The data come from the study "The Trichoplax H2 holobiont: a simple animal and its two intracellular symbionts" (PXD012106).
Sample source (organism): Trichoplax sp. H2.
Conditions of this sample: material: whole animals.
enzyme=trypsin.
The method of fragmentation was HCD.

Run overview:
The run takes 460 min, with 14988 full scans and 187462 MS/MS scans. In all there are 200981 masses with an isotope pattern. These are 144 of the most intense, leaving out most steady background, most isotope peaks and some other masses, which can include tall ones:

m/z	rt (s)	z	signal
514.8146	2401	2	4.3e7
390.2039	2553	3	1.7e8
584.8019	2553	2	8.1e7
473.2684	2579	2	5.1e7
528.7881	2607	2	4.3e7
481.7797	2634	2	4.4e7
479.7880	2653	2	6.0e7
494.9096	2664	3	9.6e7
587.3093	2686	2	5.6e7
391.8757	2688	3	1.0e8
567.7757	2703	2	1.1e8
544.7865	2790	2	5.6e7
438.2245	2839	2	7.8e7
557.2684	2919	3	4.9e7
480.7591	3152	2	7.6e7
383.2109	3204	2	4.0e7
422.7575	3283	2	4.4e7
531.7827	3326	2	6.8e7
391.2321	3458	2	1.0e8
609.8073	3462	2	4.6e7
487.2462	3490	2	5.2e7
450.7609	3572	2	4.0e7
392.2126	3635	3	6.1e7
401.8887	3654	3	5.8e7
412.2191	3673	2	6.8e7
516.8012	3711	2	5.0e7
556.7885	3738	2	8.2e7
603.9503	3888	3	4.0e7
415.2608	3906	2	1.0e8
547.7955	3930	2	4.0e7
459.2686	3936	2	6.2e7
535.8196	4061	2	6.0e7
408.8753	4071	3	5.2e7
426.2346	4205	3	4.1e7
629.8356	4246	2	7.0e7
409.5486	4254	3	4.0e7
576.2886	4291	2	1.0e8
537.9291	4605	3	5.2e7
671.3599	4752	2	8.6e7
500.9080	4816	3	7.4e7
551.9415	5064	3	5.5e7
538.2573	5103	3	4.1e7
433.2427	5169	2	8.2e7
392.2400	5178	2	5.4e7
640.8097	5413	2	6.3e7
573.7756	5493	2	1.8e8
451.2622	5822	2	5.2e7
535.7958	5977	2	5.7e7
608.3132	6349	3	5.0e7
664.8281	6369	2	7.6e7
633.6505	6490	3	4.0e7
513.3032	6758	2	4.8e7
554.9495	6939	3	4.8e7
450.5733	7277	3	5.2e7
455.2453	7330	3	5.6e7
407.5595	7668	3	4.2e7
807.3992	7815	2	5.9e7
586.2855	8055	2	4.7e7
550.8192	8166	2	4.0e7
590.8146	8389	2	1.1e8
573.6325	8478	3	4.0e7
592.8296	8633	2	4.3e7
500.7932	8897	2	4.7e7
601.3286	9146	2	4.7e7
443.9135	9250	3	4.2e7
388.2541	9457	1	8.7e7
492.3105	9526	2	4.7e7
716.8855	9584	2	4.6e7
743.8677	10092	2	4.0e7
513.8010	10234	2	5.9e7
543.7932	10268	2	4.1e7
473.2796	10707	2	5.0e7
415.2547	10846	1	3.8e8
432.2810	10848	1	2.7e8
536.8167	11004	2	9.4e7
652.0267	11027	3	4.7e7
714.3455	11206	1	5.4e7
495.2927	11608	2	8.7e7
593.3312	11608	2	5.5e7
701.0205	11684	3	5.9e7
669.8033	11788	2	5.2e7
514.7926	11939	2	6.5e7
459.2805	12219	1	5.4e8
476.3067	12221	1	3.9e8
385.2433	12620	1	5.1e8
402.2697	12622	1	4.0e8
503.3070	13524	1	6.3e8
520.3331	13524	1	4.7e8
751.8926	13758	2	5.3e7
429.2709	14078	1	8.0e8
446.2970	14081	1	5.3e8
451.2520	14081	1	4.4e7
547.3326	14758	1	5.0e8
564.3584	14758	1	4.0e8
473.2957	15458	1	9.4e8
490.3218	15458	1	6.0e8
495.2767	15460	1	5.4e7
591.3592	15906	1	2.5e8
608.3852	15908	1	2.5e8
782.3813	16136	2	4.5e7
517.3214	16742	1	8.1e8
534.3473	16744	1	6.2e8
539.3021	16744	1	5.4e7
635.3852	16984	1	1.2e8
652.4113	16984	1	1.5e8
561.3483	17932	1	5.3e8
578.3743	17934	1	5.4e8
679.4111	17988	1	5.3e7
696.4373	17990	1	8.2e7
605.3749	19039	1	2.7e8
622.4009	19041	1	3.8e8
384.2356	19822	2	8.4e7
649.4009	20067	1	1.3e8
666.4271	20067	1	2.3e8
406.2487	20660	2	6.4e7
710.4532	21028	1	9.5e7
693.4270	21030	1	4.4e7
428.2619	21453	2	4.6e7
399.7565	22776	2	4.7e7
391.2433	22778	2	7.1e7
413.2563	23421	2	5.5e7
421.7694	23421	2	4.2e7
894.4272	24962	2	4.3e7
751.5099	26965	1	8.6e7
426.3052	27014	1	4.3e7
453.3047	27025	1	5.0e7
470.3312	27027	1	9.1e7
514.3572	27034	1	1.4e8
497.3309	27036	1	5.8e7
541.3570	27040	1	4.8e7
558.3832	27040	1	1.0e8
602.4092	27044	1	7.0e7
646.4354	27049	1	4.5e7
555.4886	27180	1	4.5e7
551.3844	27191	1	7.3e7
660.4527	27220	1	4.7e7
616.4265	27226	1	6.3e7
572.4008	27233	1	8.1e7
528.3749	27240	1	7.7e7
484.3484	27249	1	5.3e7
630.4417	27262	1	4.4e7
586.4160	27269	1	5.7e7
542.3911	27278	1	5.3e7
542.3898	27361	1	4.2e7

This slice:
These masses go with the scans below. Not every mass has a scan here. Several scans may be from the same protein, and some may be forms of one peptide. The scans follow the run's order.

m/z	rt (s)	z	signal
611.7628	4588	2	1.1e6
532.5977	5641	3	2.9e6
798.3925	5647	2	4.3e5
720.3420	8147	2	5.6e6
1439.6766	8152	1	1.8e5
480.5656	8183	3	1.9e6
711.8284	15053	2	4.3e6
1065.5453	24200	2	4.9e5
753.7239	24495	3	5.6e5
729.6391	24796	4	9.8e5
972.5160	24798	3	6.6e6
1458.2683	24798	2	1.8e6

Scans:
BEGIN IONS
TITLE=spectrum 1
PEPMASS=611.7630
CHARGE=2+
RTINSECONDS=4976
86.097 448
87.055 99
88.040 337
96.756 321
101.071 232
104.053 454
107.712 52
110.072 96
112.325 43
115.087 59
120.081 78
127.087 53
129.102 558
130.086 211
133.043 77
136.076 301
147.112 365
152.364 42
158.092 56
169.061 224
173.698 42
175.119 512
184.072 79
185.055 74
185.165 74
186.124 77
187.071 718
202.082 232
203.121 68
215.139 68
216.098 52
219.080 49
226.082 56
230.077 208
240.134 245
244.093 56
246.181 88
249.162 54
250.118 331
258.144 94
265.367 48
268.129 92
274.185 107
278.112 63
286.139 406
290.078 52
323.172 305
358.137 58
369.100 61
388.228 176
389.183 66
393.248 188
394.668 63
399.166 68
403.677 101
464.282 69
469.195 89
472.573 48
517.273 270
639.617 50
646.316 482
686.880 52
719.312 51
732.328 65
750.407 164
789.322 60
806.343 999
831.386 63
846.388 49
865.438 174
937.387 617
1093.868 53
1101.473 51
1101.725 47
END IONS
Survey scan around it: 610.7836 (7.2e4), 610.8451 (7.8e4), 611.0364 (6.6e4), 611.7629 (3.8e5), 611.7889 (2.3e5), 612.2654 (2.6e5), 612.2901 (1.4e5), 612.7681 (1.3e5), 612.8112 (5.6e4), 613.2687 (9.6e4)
Marked peaks: 87.055: N immonium, 104.053: M immonium, 133.043: C(cam) immonium, 158.092: y1-NH3, 169.061: b2-H2O, 175.119: y1, 187.071: b2, 216.098: int. EN-CO, 226.082: int. EN-H2O, 244.093: int. EN, 258.144: a3, 268.129: b3-H2O, 274.185: y2, 286.139: b3, 290.078: int. C[Carbamidomethyl]E, 388.228: y3, 394.668: y6-H2O++, 399.166: b4-H2O, 403.677: y6++, 469.195: y7++, 517.273: y4, 646.316: y5, 789.322: y6-NH3, 806.343: y6, 937.387: y7
Shortlist:
1. EGVMC[Carbamidomethyl]EENVR - almost certain, 99%
Protein: Tr-type G domain-containing protein (TRIADDRAFT_37398, B3RSP1, Trichoplax adhaerens)

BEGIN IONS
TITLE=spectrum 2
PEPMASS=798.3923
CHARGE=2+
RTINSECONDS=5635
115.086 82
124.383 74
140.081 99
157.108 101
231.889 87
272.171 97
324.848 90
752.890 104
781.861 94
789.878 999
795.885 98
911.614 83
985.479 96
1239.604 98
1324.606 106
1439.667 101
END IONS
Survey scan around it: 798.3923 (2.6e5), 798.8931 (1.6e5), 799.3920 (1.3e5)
Marked peaks: 157.108: y1-H2O, 272.171: y2, 789.878: p-NH3++, 985.479: y9-H2O, 1324.606: b11, 1439.667: y12
Shortlist:
1. RC[Carbamidomethyl]LYAC[Carbamidomethyl]SLTAQPR - about even, 60%
Protein: Tr-type G domain-containing protein (TRIADDRAFT_37398, B3RSP1, Trichoplax adhaerens), if the peptide is right

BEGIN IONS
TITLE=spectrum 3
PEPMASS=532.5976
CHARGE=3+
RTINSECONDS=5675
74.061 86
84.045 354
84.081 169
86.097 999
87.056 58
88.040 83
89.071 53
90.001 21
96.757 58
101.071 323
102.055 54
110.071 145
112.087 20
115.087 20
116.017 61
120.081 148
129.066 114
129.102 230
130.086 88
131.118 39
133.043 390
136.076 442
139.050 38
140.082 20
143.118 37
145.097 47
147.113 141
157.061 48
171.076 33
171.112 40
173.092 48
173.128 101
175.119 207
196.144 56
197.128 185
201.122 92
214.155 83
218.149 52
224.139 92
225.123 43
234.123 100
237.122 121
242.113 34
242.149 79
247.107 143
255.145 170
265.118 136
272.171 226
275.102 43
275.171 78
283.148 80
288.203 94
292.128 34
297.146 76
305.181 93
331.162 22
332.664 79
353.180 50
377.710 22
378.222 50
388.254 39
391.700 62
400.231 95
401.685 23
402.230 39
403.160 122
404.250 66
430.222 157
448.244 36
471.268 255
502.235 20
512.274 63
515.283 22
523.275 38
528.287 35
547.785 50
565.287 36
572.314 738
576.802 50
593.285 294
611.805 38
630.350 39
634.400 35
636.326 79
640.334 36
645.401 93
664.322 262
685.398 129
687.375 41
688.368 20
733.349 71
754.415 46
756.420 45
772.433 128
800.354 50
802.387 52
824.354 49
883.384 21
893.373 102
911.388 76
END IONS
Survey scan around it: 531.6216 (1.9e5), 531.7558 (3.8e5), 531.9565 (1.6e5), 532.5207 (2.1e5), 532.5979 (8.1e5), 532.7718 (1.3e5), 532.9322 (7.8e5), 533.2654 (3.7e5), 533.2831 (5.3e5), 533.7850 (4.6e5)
Marked peaks: 74.061: T immonium, 84.045: Q-NH3 immonium, 86.097: L/I immonium, 101.071: Q immonium, 112.087: R-NH3 immonium, 133.043: C(cam) immonium, 136.076: Y immonium, 145.097: int. TA-CO, 173.092: int. TA, 173.128: int. SL-CO, 175.119: y1, 201.122: int. SL, 255.145: y2-NH3, 272.171: y2, 297.146: b4++, 332.664: b5++, 377.710: y7-H2O++, 400.231: y3, 402.230: a3, 430.222: b3, 471.268: y4, 565.287: a4, 572.314: y5, 593.285: b4, 636.326: a5, 664.322: b5, 685.398: y6, 754.415: y7-H2O, 772.433: y7, 824.354: b6, 883.384: a7, 893.373: b7-H2O, 911.388: b7
Shortlist:
1. RC[Carbamidomethyl]LYAC[Carbamidomethyl]SLTAQPR - almost certain, 99%
Protein: Tr-type G domain-containing protein (TRIADDRAFT_37398, B3RSP1, Trichoplax adhaerens)

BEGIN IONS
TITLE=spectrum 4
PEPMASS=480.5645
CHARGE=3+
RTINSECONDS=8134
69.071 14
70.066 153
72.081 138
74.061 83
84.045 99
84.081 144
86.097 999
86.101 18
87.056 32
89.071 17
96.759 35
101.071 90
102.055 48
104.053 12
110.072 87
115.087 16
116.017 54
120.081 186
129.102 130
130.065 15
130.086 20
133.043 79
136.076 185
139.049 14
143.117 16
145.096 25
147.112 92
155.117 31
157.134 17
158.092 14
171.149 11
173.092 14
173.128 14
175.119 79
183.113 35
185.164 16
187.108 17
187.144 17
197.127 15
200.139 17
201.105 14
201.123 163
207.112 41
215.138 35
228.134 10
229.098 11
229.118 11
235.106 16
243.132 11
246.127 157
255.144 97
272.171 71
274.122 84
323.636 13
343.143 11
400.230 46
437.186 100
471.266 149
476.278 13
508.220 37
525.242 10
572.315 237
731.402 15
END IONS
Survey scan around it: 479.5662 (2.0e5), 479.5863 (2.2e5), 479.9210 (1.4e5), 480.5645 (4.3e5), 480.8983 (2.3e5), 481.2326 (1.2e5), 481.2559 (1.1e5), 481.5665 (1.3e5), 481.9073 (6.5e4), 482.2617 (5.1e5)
Against scan 3, the neutral mass is about 156.10 Da lighter. The peaks in common include scan 3's y1, y2, y3, y4 and y5. Moved by the same mass: scan 3's b3 to 274.122 (b2 here), b4 to 437.186 (b3 here), b5 to 508.220 (b4 here).
Marked peaks: 70.066: P immonium, 74.061: T immonium, 84.045: Q-NH3 immonium, 86.097: L/I immonium, 101.071: Q immonium, 133.043: a1, 136.076: Y immonium, 145.096: int. TA-CO, 158.092: y1-NH3, 173.092: int. TA, 173.128: int. SL-CO, 175.119: y1, 183.113: int. SL-H2O, 187.144: int. LT-CO, 197.127: int. LT-H2O, 201.123: int. SL, 207.112: int. YA-CO, 215.138: int. LT, 235.106: int. YA, 246.127: a2, 255.144: y2-NH3, 272.171: y2, 274.122: b2, 400.230: y3, 437.186: b3, 471.266: y4, 508.220: b4, 572.315: y5
Shortlist:
1. C[Carbamidomethyl]LYAC[Carbamidomethyl]SLTAQPR - almost certain, 99%
Protein: Tr-type G domain-containing protein (TRIADDRAFT_37398, B3RSP1, Trichoplax adhaerens)

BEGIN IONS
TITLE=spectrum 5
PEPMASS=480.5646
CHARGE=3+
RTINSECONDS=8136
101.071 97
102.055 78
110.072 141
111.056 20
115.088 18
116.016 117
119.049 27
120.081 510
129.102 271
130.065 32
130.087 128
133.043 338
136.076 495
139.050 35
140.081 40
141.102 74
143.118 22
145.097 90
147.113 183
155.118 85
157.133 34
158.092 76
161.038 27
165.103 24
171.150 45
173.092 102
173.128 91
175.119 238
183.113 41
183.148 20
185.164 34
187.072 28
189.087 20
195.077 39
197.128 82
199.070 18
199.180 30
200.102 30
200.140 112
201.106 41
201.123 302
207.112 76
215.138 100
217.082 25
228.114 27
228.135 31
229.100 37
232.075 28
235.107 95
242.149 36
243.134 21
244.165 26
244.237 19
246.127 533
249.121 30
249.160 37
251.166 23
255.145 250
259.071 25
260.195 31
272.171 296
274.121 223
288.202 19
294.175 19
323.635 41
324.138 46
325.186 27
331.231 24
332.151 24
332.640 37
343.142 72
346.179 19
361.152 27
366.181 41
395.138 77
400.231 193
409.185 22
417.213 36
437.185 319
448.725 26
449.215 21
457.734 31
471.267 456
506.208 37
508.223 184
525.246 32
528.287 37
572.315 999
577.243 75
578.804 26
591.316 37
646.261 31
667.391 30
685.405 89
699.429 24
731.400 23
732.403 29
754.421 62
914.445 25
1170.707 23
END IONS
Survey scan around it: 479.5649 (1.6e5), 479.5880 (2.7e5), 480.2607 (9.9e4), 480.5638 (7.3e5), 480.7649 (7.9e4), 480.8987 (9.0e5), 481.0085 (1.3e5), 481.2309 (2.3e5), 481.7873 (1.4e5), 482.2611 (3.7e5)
The same precursor as scan 4 and at about the same time. The peaks in common include that scan's b2, b3, b4, y1, y2, y3, y4 and y5.
Marked peaks: 101.071: Q immonium, 133.043: a1, 136.076: Y immonium, 145.097: int. TA-CO, 158.092: y1-NH3, 173.092: int. TA, 173.128: int. SL-CO, 175.119: y1, 183.113: int. SL-H2O, 197.128: int. LT-H2O, 200.102: int. AQ, 201.123: int. SL, 207.112: int. YA-CO, 215.138: int. LT, 232.075: int. AC[Carbamidomethyl], 235.107: int. YA, 246.127: a2, 255.145: y2-NH3, 272.171: y2, 274.121: b2, 343.142: int. C[Carbamidomethyl]SL-H2O, 361.152: int. C[Carbamidomethyl]SL, 395.138: int. YAC[Carbamidomethyl], 400.231: y3, 409.185: a3, 437.185: b3, 471.267: y4, 508.223: b4, 572.315: y5, 667.391: y6-H2O, 685.405: y6, 754.421: y7-H2O, 914.445: y8-H2O
Shortlist:
1. C[Carbamidomethyl]LYAC[Carbamidomethyl]SLTAQPR - almost certain, 99%
Protein: Tr-type G domain-containing protein (TRIADDRAFT_37398, B3RSP1, Trichoplax adhaerens)

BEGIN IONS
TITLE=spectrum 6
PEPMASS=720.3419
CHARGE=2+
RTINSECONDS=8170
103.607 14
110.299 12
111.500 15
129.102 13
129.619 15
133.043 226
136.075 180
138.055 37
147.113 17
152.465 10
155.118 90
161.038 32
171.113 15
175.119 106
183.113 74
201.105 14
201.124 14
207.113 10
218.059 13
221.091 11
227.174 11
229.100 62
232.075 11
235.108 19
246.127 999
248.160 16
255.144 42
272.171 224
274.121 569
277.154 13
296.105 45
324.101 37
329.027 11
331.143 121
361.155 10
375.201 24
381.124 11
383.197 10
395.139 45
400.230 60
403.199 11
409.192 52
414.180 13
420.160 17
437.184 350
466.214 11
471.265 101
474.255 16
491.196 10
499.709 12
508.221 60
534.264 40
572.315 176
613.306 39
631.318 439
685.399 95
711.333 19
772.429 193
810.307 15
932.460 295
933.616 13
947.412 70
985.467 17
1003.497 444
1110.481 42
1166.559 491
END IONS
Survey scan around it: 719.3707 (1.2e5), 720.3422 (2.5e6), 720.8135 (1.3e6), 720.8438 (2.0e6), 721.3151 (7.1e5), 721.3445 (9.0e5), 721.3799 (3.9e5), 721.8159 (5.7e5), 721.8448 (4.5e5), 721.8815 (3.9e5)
Same neutral mass as scan 4, in a different charge state. Recurring here: scan 4's b2, b3, b4, y1, y2, y3, y4 and y5.
Marked peaks: 133.043: a1, 136.075: Y immonium, 175.119: y1, 183.113: int. SL-H2O, 201.124: int. SL, 207.113: int. YA-CO, 232.075: int. AC[Carbamidomethyl], 235.108: int. YA, 246.127: a2, 255.144: y2-NH3, 272.171: y2, 274.121: b2, 277.154: int. LY, 361.155: int. C[Carbamidomethyl]SL, 395.139: int. YAC[Carbamidomethyl], 400.230: y3, 409.192: a3, 437.184: b3, 471.265: y4, 508.221: b4, 572.315: y5, 631.318: y11-H2O++, 685.399: y6, 711.333: p-H2O++, 772.429: y7, 932.460: y8, 1003.497: y9, 1166.559: y10
Shortlist:
1. C[Carbamidomethyl]LYAC[Carbamidomethyl]SLTAQPR - almost certain, 99%
Protein: Tr-type G domain-containing protein (TRIADDRAFT_37398, B3RSP1, Trichoplax adhaerens)
Probable second peptide in the scan: LGC[Carbamidomethyl]YSNDPPFDR [z=2] - 171.113: b2, 331.143: b3, 534.264: y4, 810.307: b7, 1110.481: y9

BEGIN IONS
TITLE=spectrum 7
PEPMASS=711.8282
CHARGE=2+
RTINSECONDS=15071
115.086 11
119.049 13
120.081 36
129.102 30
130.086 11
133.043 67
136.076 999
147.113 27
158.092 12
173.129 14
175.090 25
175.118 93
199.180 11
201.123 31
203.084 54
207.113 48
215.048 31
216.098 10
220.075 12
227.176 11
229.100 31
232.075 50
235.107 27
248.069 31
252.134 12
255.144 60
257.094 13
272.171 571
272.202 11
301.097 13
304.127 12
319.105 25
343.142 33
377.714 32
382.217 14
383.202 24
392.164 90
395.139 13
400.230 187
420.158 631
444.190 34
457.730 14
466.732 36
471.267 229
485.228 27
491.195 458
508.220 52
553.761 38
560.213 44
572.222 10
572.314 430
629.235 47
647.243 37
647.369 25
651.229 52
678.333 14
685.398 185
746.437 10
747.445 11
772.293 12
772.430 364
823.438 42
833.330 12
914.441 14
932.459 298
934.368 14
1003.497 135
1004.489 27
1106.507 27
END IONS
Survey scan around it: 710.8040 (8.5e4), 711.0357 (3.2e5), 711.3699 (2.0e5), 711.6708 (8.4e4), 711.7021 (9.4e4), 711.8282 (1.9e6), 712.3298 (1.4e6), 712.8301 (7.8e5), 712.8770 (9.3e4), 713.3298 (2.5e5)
Against scan 6, the neutral mass is about 17.03 Da lighter. Recurring here: that scan's y2, y3, y4, y5, y6, y7, y8 and y9. Moved by the same mass: that scan's b2 to 257.094, b3 to 420.158, b4 to 491.195.
Marked peaks: 133.043: C(cam) immonium, 136.076: Y immonium, 158.092: y1-NH3, 173.129: int. SL-CO, 175.118: y1, 201.123: int. SL, 207.113: int. YA-CO, 220.075: int. C[Carbamidomethyl]S-CO, 229.100: a2, 232.075: int. AC[Carbamidomethyl], 235.107: int. YA, 248.069: int. C[Carbamidomethyl]S, 255.144: y2-NH3, 257.094: b2, 272.171: y2, 301.097: int. AC[Carbamidomethyl]S-H2O, 319.105: int. AC[Carbamidomethyl]S, 377.714: y7-H2O++, 382.217: y3-H2O, 383.202: y3-NH3, 392.164: a3, 395.139: int. YAC[Carbamidomethyl], 400.230: y3, 420.158: b3, 457.730: y8-H2O++, 466.732: y8++, 471.267: y4, 491.195: b4, 508.220: int. LYAC[Carbamidomethyl], 572.314: y5, 651.229: b5, 685.398: y6, 772.430: y7, 833.330: b7-H2O, 914.441: y8-H2O, 932.459: y8, 1003.497: y9
Shortlist:
1. C[Pyro-carbamidomethyl]LYAC[Carbamidomethyl]SLTAQPR - more likely than not, 75%
Protein: Tr-type G domain-containing protein (TRIADDRAFT_37398, B3RSP1, Trichoplax adhaerens), if the peptide is right

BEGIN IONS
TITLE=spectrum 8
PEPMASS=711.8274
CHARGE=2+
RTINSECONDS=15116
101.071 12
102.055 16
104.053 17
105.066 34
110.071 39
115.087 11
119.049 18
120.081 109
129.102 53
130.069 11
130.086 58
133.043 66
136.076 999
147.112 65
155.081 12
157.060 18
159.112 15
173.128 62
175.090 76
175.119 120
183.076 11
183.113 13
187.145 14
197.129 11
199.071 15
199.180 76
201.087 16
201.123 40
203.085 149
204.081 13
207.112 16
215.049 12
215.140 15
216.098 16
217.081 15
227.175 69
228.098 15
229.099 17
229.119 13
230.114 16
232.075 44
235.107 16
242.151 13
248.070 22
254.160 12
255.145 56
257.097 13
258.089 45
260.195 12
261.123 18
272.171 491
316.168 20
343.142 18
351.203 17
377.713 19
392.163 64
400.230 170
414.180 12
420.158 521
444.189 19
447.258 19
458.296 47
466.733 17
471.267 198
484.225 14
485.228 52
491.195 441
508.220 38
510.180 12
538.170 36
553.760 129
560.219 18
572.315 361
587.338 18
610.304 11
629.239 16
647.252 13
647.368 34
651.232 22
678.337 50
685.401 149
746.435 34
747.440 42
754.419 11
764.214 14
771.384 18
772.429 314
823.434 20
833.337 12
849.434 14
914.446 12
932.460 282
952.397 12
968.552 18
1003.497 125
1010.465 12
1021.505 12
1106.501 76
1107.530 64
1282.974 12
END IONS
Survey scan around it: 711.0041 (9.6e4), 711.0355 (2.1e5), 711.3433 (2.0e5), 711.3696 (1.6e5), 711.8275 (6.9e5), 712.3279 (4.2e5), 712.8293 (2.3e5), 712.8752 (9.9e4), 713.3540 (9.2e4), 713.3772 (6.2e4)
Compared with scan 6, this peptide measures about 17.03 Da lighter. Recurring here: that scan's y2, y3, y4, y5, y6, y7, y8 and y9. Moved by the same mass: that scan's b2 to 257.097, b3 to 420.158, b4 to 491.195.
Marked peaks: 101.071: Q immonium, 133.043: C(cam) immonium, 136.076: Y immonium, 173.128: int. SL-CO, 175.119: y1, 183.113: int. SL-H2O, 187.145: int. LT-CO, 197.129: int. LT-H2O, 201.123: int. SL, 204.081: int. AC[Carbamidomethyl]-CO, 207.112: int. YA-CO, 215.140: int. LT, 229.099: a2, 232.075: int. AC[Carbamidomethyl], 235.107: int. YA, 248.070: int. C[Carbamidomethyl]S, 254.160: y2-H2O, 255.145: y2-NH3, 257.097: b2, 272.171: y2, 377.713: y7-H2O++, 392.163: a3, 400.230: y3, 420.158: b3, 466.733: y8++, 471.267: y4, 491.195: b4, 508.220: int. LYAC[Carbamidomethyl], 572.315: y5, 651.232: b5, 685.401: y6, 754.419: y7-H2O, 772.429: y7, 833.337: b7-H2O, 914.446: y8-H2O, 932.460: y8, 952.397: b8, 1003.497: y9
Shortlist:
1. C[Pyro-carbamidomethyl]LYAC[Carbamidomethyl]SLTAQPR - more likely than not, 75%
Protein: Tr-type G domain-containing protein (TRIADDRAFT_37398, B3RSP1, Trichoplax adhaerens), if the peptide is right

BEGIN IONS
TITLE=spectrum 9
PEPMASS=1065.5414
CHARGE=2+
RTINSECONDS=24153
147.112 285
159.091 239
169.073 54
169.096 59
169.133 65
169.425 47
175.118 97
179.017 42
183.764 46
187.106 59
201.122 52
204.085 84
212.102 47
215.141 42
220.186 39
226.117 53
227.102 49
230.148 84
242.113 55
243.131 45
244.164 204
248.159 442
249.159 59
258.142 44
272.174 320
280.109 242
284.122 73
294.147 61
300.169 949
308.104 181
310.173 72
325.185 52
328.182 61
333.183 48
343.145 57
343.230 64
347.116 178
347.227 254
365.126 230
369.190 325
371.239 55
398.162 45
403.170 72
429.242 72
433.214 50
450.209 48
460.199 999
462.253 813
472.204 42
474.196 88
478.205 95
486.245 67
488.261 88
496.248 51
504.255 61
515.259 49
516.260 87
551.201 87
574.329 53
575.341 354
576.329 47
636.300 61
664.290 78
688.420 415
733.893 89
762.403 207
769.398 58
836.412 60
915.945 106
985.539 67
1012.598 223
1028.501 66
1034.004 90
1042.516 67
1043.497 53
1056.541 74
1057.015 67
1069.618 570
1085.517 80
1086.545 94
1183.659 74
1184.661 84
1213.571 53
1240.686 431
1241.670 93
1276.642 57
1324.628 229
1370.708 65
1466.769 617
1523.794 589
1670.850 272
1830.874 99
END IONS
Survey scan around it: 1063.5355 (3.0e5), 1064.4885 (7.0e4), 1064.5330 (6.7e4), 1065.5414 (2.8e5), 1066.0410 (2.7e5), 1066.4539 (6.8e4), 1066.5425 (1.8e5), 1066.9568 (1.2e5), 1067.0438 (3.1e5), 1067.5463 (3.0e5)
Marked peaks: 147.112: y1, 159.091: W immonium, 201.122: int. VT, 212.102: int. PN, 227.102: int. PE, 230.148: y2-H2O, 248.159: y2, 272.174: a2, 280.109: int. C[Carbamidomethyl]F-CO, 284.122: int. GPE, 300.169: b2, 308.104: int. C[Carbamidomethyl]F, 325.185: int. PNL, 328.182: int. IDV, 347.116: int. WC[Carbamidomethyl], 347.227: y3, 365.126: int. C[Carbamidomethyl]FG, 398.162: int. PEGN, 460.199: b3, 462.253: y4, 551.201: int. WC[Carbamidomethyl]FG, 575.341: y5, 664.290: b5, 688.420: y6, 733.893: y14++, 762.403: y15++, 915.945: y17++, 1012.598: y9, 1057.015: p-NH3++, 1069.618: y10, 1183.659: y11, 1184.661: y11 M+1, 1240.686: y12, 1466.769: y14, 1523.794: y15, 1670.850: y16, 1830.874: y17
Shortlist:
1. IWC[Carbamidomethyl]FGPEGNGPNLLIDVTK - almost certain, 99%
Protein: Tr-type G domain-containing protein (TRIADDRAFT_37398, B3RSP1, Trichoplax adhaerens)

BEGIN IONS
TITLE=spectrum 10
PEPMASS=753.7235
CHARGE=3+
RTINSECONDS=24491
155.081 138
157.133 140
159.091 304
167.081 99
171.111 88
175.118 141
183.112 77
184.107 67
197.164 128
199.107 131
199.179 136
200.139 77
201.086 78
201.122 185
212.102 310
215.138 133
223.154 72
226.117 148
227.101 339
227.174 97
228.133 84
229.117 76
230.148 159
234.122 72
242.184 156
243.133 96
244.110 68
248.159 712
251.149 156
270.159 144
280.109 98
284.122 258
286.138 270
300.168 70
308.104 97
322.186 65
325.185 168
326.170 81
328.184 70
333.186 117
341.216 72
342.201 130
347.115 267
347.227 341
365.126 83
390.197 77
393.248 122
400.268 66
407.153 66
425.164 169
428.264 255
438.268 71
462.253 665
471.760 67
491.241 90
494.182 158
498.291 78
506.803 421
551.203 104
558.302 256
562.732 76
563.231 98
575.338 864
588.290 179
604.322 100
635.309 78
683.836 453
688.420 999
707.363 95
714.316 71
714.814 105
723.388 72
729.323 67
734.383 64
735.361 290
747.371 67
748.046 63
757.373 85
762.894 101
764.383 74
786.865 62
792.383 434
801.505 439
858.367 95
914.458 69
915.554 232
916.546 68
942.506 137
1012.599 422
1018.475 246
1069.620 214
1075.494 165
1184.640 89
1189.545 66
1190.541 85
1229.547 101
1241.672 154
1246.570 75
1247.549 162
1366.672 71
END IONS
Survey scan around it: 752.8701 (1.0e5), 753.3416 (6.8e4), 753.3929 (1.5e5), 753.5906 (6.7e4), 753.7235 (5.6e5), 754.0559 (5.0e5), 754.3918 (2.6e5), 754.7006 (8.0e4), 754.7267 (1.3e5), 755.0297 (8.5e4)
Against scan 9, the neutral mass is about 129.08 Da heavier. Shared peaks include that scan's y2, y3, y4, y5, y6, y9 and y10.
Marked peaks: 155.081: int. GP, 159.091: W immonium, 183.112: int. VT-H2O, 184.107: int. PN-CO, 199.107: int. PE-CO, 199.179: int. LL-CO, 200.139: int. NL-CO, 201.122: int. VT, 212.102: int. PN, 227.101: int. PE, 227.174: int. LL, 228.133: int. NL, 229.117: int. ID, 230.148: y2-H2O, 242.184: b2, 248.159: y2, 280.109: int. C[Carbamidomethyl]F-CO, 284.122: int. GPE, 286.138: b4-NH3++, 300.168: int. IW, 308.104: int. C[Carbamidomethyl]F, 325.185: int. PNL, 328.184: int. IDV, 341.216: int. NLL, 342.201: int. LID, 347.115: int. WC[Carbamidomethyl], 347.227: y3, 365.126: int. C[Carbamidomethyl]FG, 400.268: a3, 428.264: b3, 438.268: int. PNLL, 462.253: y4, 494.182: int. WC[Carbamidomethyl]F, 498.291: y9-NH3++, 506.803: y9++, 551.203: int. WC[Carbamidomethyl]FG, 575.338: y5, 588.290: b4, 688.420: y6, 707.363: a5, 734.383: y14++, 735.361: b5, 748.046: p-NH3+++, 762.894: y15++, 764.383: a6, 792.383: b6, 801.505: y7, 915.554: y8, 1012.599: y9, 1018.475: b8, 1069.620: y10, 1075.494: b9, 1184.640: y11, 1241.672: y12, 1247.549: b11
Shortlist:
1. KIWC[Carbamidomethyl]FGPEGN[Deamidated]GPNLLIDVTK - almost certain, 98%
Protein: Tr-type G domain-containing protein (TRIADDRAFT_37398, B3RSP1, Trichoplax adhaerens)

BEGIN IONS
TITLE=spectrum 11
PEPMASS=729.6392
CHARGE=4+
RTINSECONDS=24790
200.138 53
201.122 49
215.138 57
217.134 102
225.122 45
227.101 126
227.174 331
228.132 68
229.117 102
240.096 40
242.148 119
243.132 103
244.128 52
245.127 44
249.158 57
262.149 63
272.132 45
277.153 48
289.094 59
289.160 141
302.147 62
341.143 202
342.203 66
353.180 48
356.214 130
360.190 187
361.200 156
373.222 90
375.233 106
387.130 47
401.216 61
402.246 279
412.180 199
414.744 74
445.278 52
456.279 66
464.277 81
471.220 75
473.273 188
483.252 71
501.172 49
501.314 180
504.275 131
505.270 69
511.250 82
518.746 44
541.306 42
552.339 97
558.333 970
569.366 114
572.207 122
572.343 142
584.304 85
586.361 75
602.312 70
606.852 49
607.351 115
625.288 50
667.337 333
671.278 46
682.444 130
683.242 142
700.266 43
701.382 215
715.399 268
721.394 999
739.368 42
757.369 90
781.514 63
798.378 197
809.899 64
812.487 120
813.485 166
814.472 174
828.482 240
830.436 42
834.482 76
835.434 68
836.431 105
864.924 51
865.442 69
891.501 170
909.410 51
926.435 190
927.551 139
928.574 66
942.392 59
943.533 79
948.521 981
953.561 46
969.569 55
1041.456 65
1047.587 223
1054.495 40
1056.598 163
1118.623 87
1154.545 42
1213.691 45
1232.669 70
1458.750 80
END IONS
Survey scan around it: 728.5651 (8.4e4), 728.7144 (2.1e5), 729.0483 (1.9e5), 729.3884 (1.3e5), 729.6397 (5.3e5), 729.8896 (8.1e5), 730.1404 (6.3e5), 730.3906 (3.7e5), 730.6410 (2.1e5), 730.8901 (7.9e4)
Marked peaks: 200.138: int. LN-CO, 201.122: int. VE-CO, 215.138: int. LE-CO, 225.122: int. LE-H2O, 227.101: int. EP, 227.174: b2, 228.132: int. LN, 229.117: int. VE, 242.148: int. IQ, 243.132: int. LE, 249.158: int. YL-CO, 272.132: y2-NH3, 277.153: int. YL, 289.094: int. QC[Carbamidomethyl], 289.160: y2, 341.143: int. PEN, 342.203: int. LVE, 356.214: b3, 360.190: int. PVY, 361.200: y6++, 387.130: int. C[Carbamidomethyl]PE, 402.246: y3, 412.180: int. PENA, 473.273: int. PVYL, 501.172: int. C[Carbamidomethyl]PEN, 501.314: y4, 511.250: int. PENAV, 541.306: y5-NH3, 552.339: b5, 558.333: y5, 572.343: int. PVYLV, 701.382: int. PVYLVE, 715.399: b6, 721.394: y6, 809.899: y15++, 828.482: b7, 834.482: y7, 864.924: y16-H2O++, 891.501: y8, 927.551: b8, 948.521: y9, 1047.587: y10, 1056.598: b9, 1118.623: y11, 1232.669: y12, 1458.750: y14
Shortlist:
1. ILEPVYLVEIQC[Carbamidomethyl]PENAVGGIYGVLNR - almost certain, 99%
Protein: Tr-type G domain-containing protein (TRIADDRAFT_37398, B3RSP1, Trichoplax adhaerens)

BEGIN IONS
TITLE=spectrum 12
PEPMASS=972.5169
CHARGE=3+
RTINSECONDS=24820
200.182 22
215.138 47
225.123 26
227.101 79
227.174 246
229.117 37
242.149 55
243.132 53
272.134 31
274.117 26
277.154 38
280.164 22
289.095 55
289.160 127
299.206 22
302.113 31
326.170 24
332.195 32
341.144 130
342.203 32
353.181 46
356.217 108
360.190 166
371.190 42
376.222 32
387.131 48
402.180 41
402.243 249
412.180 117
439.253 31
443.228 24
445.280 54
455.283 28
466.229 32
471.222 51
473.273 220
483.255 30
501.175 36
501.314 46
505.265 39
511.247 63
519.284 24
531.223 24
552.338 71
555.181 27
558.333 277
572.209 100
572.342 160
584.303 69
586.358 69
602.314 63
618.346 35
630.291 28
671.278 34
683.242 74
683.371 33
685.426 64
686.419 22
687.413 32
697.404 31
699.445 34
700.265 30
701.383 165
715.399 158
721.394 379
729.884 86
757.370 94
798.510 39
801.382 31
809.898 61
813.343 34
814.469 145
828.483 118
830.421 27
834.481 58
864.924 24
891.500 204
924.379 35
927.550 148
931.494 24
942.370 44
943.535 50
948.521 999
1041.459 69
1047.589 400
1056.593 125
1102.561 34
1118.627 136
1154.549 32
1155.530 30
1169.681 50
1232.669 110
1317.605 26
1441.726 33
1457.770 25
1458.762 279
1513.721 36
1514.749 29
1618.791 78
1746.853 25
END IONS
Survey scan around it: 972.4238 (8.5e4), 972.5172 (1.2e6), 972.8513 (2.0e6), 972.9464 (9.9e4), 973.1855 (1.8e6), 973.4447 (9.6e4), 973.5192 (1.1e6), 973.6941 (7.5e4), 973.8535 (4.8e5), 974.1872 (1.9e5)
Same neutral mass as scan 11, at another charge. Shared peaks include that scan's y7, y8, y9, y10, y11, y12, y14 and y15++.
Marked peaks: 215.138: int. LE-CO, 225.123: int. LE-H2O, 227.101: int. EP, 227.174: b2, 229.117: int. VE, 242.149: int. IQ, 243.132: int. LE, 272.134: y2-NH3, 277.154: int. YL, 289.095: int. QC[Carbamidomethyl], 289.160: y2, 326.170: int. EPV, 341.144: int. PEN, 342.203: int. LVE, 353.181: int. EIQ-H2O, 356.217: b3, 360.190: int. PVY, 371.190: int. EIQ, 376.222: int. VYL, 387.131: int. C[Carbamidomethyl]PE, 402.180: int. IQC[Carbamidomethyl], 402.243: y3, 412.180: int. PENA, 439.253: int. LEPV, 455.283: int. LVEI, 473.273: int. PVYL, 501.175: int. C[Carbamidomethyl]PEN, 501.314: y4, 505.265: int. YLVE, 511.247: int. PENAV, 531.223: int. EIQC[Carbamidomethyl], 552.338: b5, 558.333: y5, 572.342: int. PVYLV, 701.383: int. PVYLVE, 715.399: b6, 721.394: y6, 729.884: y14++, 801.382: y15-NH3++, 809.898: y15++, 828.483: b7, 834.481: y7, 864.924: y16-H2O++, 891.500: y8, 927.550: b8, 931.494: y9-NH3, 948.521: y9, 1047.589: y10, 1056.593: b9, 1118.627: y11, 1169.681: b10, 1232.669: y12, 1441.726: y14-NH3, 1457.770: b12, 1458.762: y14, 1618.791: y15, 1746.853: y16
Shortlist:
1. ILEPVYLVEIQC[Carbamidomethyl]PENAVGGIYGVLNR - almost certain, 99%
Protein: Tr-type G domain-containing protein (TRIADDRAFT_37398, B3RSP1, Trichoplax adhaerens)

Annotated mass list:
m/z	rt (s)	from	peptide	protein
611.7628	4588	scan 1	EGVMC[Carbamidomethyl]EENVR	Tr-type G domain-containing protein (B3RSP1)
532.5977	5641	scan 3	RC[Carbamidomethyl]LYAC[Carbamidomethyl]SLTAQPR	Tr-type G domain-containing protein (B3RSP1)
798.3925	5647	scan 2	RC[Carbamidomethyl]LYAC[Carbamidomethyl]SLTAQPR (uncertain)	Tr-type G domain-containing protein (B3RSP1), if the peptide is right
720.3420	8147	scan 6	C[Carbamidomethyl]LYAC[Carbamidomethyl]SLTAQPR	Tr-type G domain-containing protein (B3RSP1)
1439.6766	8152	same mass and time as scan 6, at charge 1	C[Carbamidomethyl]LYAC[Carbamidomethyl]SLTAQPR	Tr-type G domain-containing protein (B3RSP1)
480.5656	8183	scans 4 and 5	C[Carbamidomethyl]LYAC[Carbamidomethyl]SLTAQPR	Tr-type G domain-containing protein (B3RSP1)
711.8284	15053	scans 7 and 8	C[Pyro-carbamidomethyl]LYAC[Carbamidomethyl]SLTAQPR (uncertain)	Tr-type G domain-containing protein (B3RSP1), if the peptide is right
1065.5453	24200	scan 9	IWC[Carbamidomethyl]FGPEGNGPNLLIDVTK	Tr-type G domain-containing protein (B3RSP1)
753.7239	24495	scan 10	KIWC[Carbamidomethyl]FGPEGN[Deamidated]GPNLLIDVTK	Tr-type G domain-containing protein (B3RSP1)
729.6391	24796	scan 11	ILEPVYLVEIQC[Carbamidomethyl]PENAVGGIYGVLNR	Tr-type G domain-containing protein (B3RSP1)
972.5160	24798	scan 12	ILEPVYLVEIQC[Carbamidomethyl]PENAVGGIYGVLNR	Tr-type G domain-containing protein (B3RSP1)
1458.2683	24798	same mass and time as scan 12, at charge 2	ILEPVYLVEIQC[Carbamidomethyl]PENAVGGIYGVLNR	Tr-type G domain-containing protein (B3RSP1)

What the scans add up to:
- Scans 1, 3, 4, 5, 6, 9, 10, 11 and 12: 6 peptides of Tr-type G domain-containing protein (TRIADDRAFT_37398, B3RSP1, Trichoplax adhaerens). These scans cover residues 618-637, 659-668 and 697-735 of its 828 residues. Scans 2, 7 and 8 may belong here too.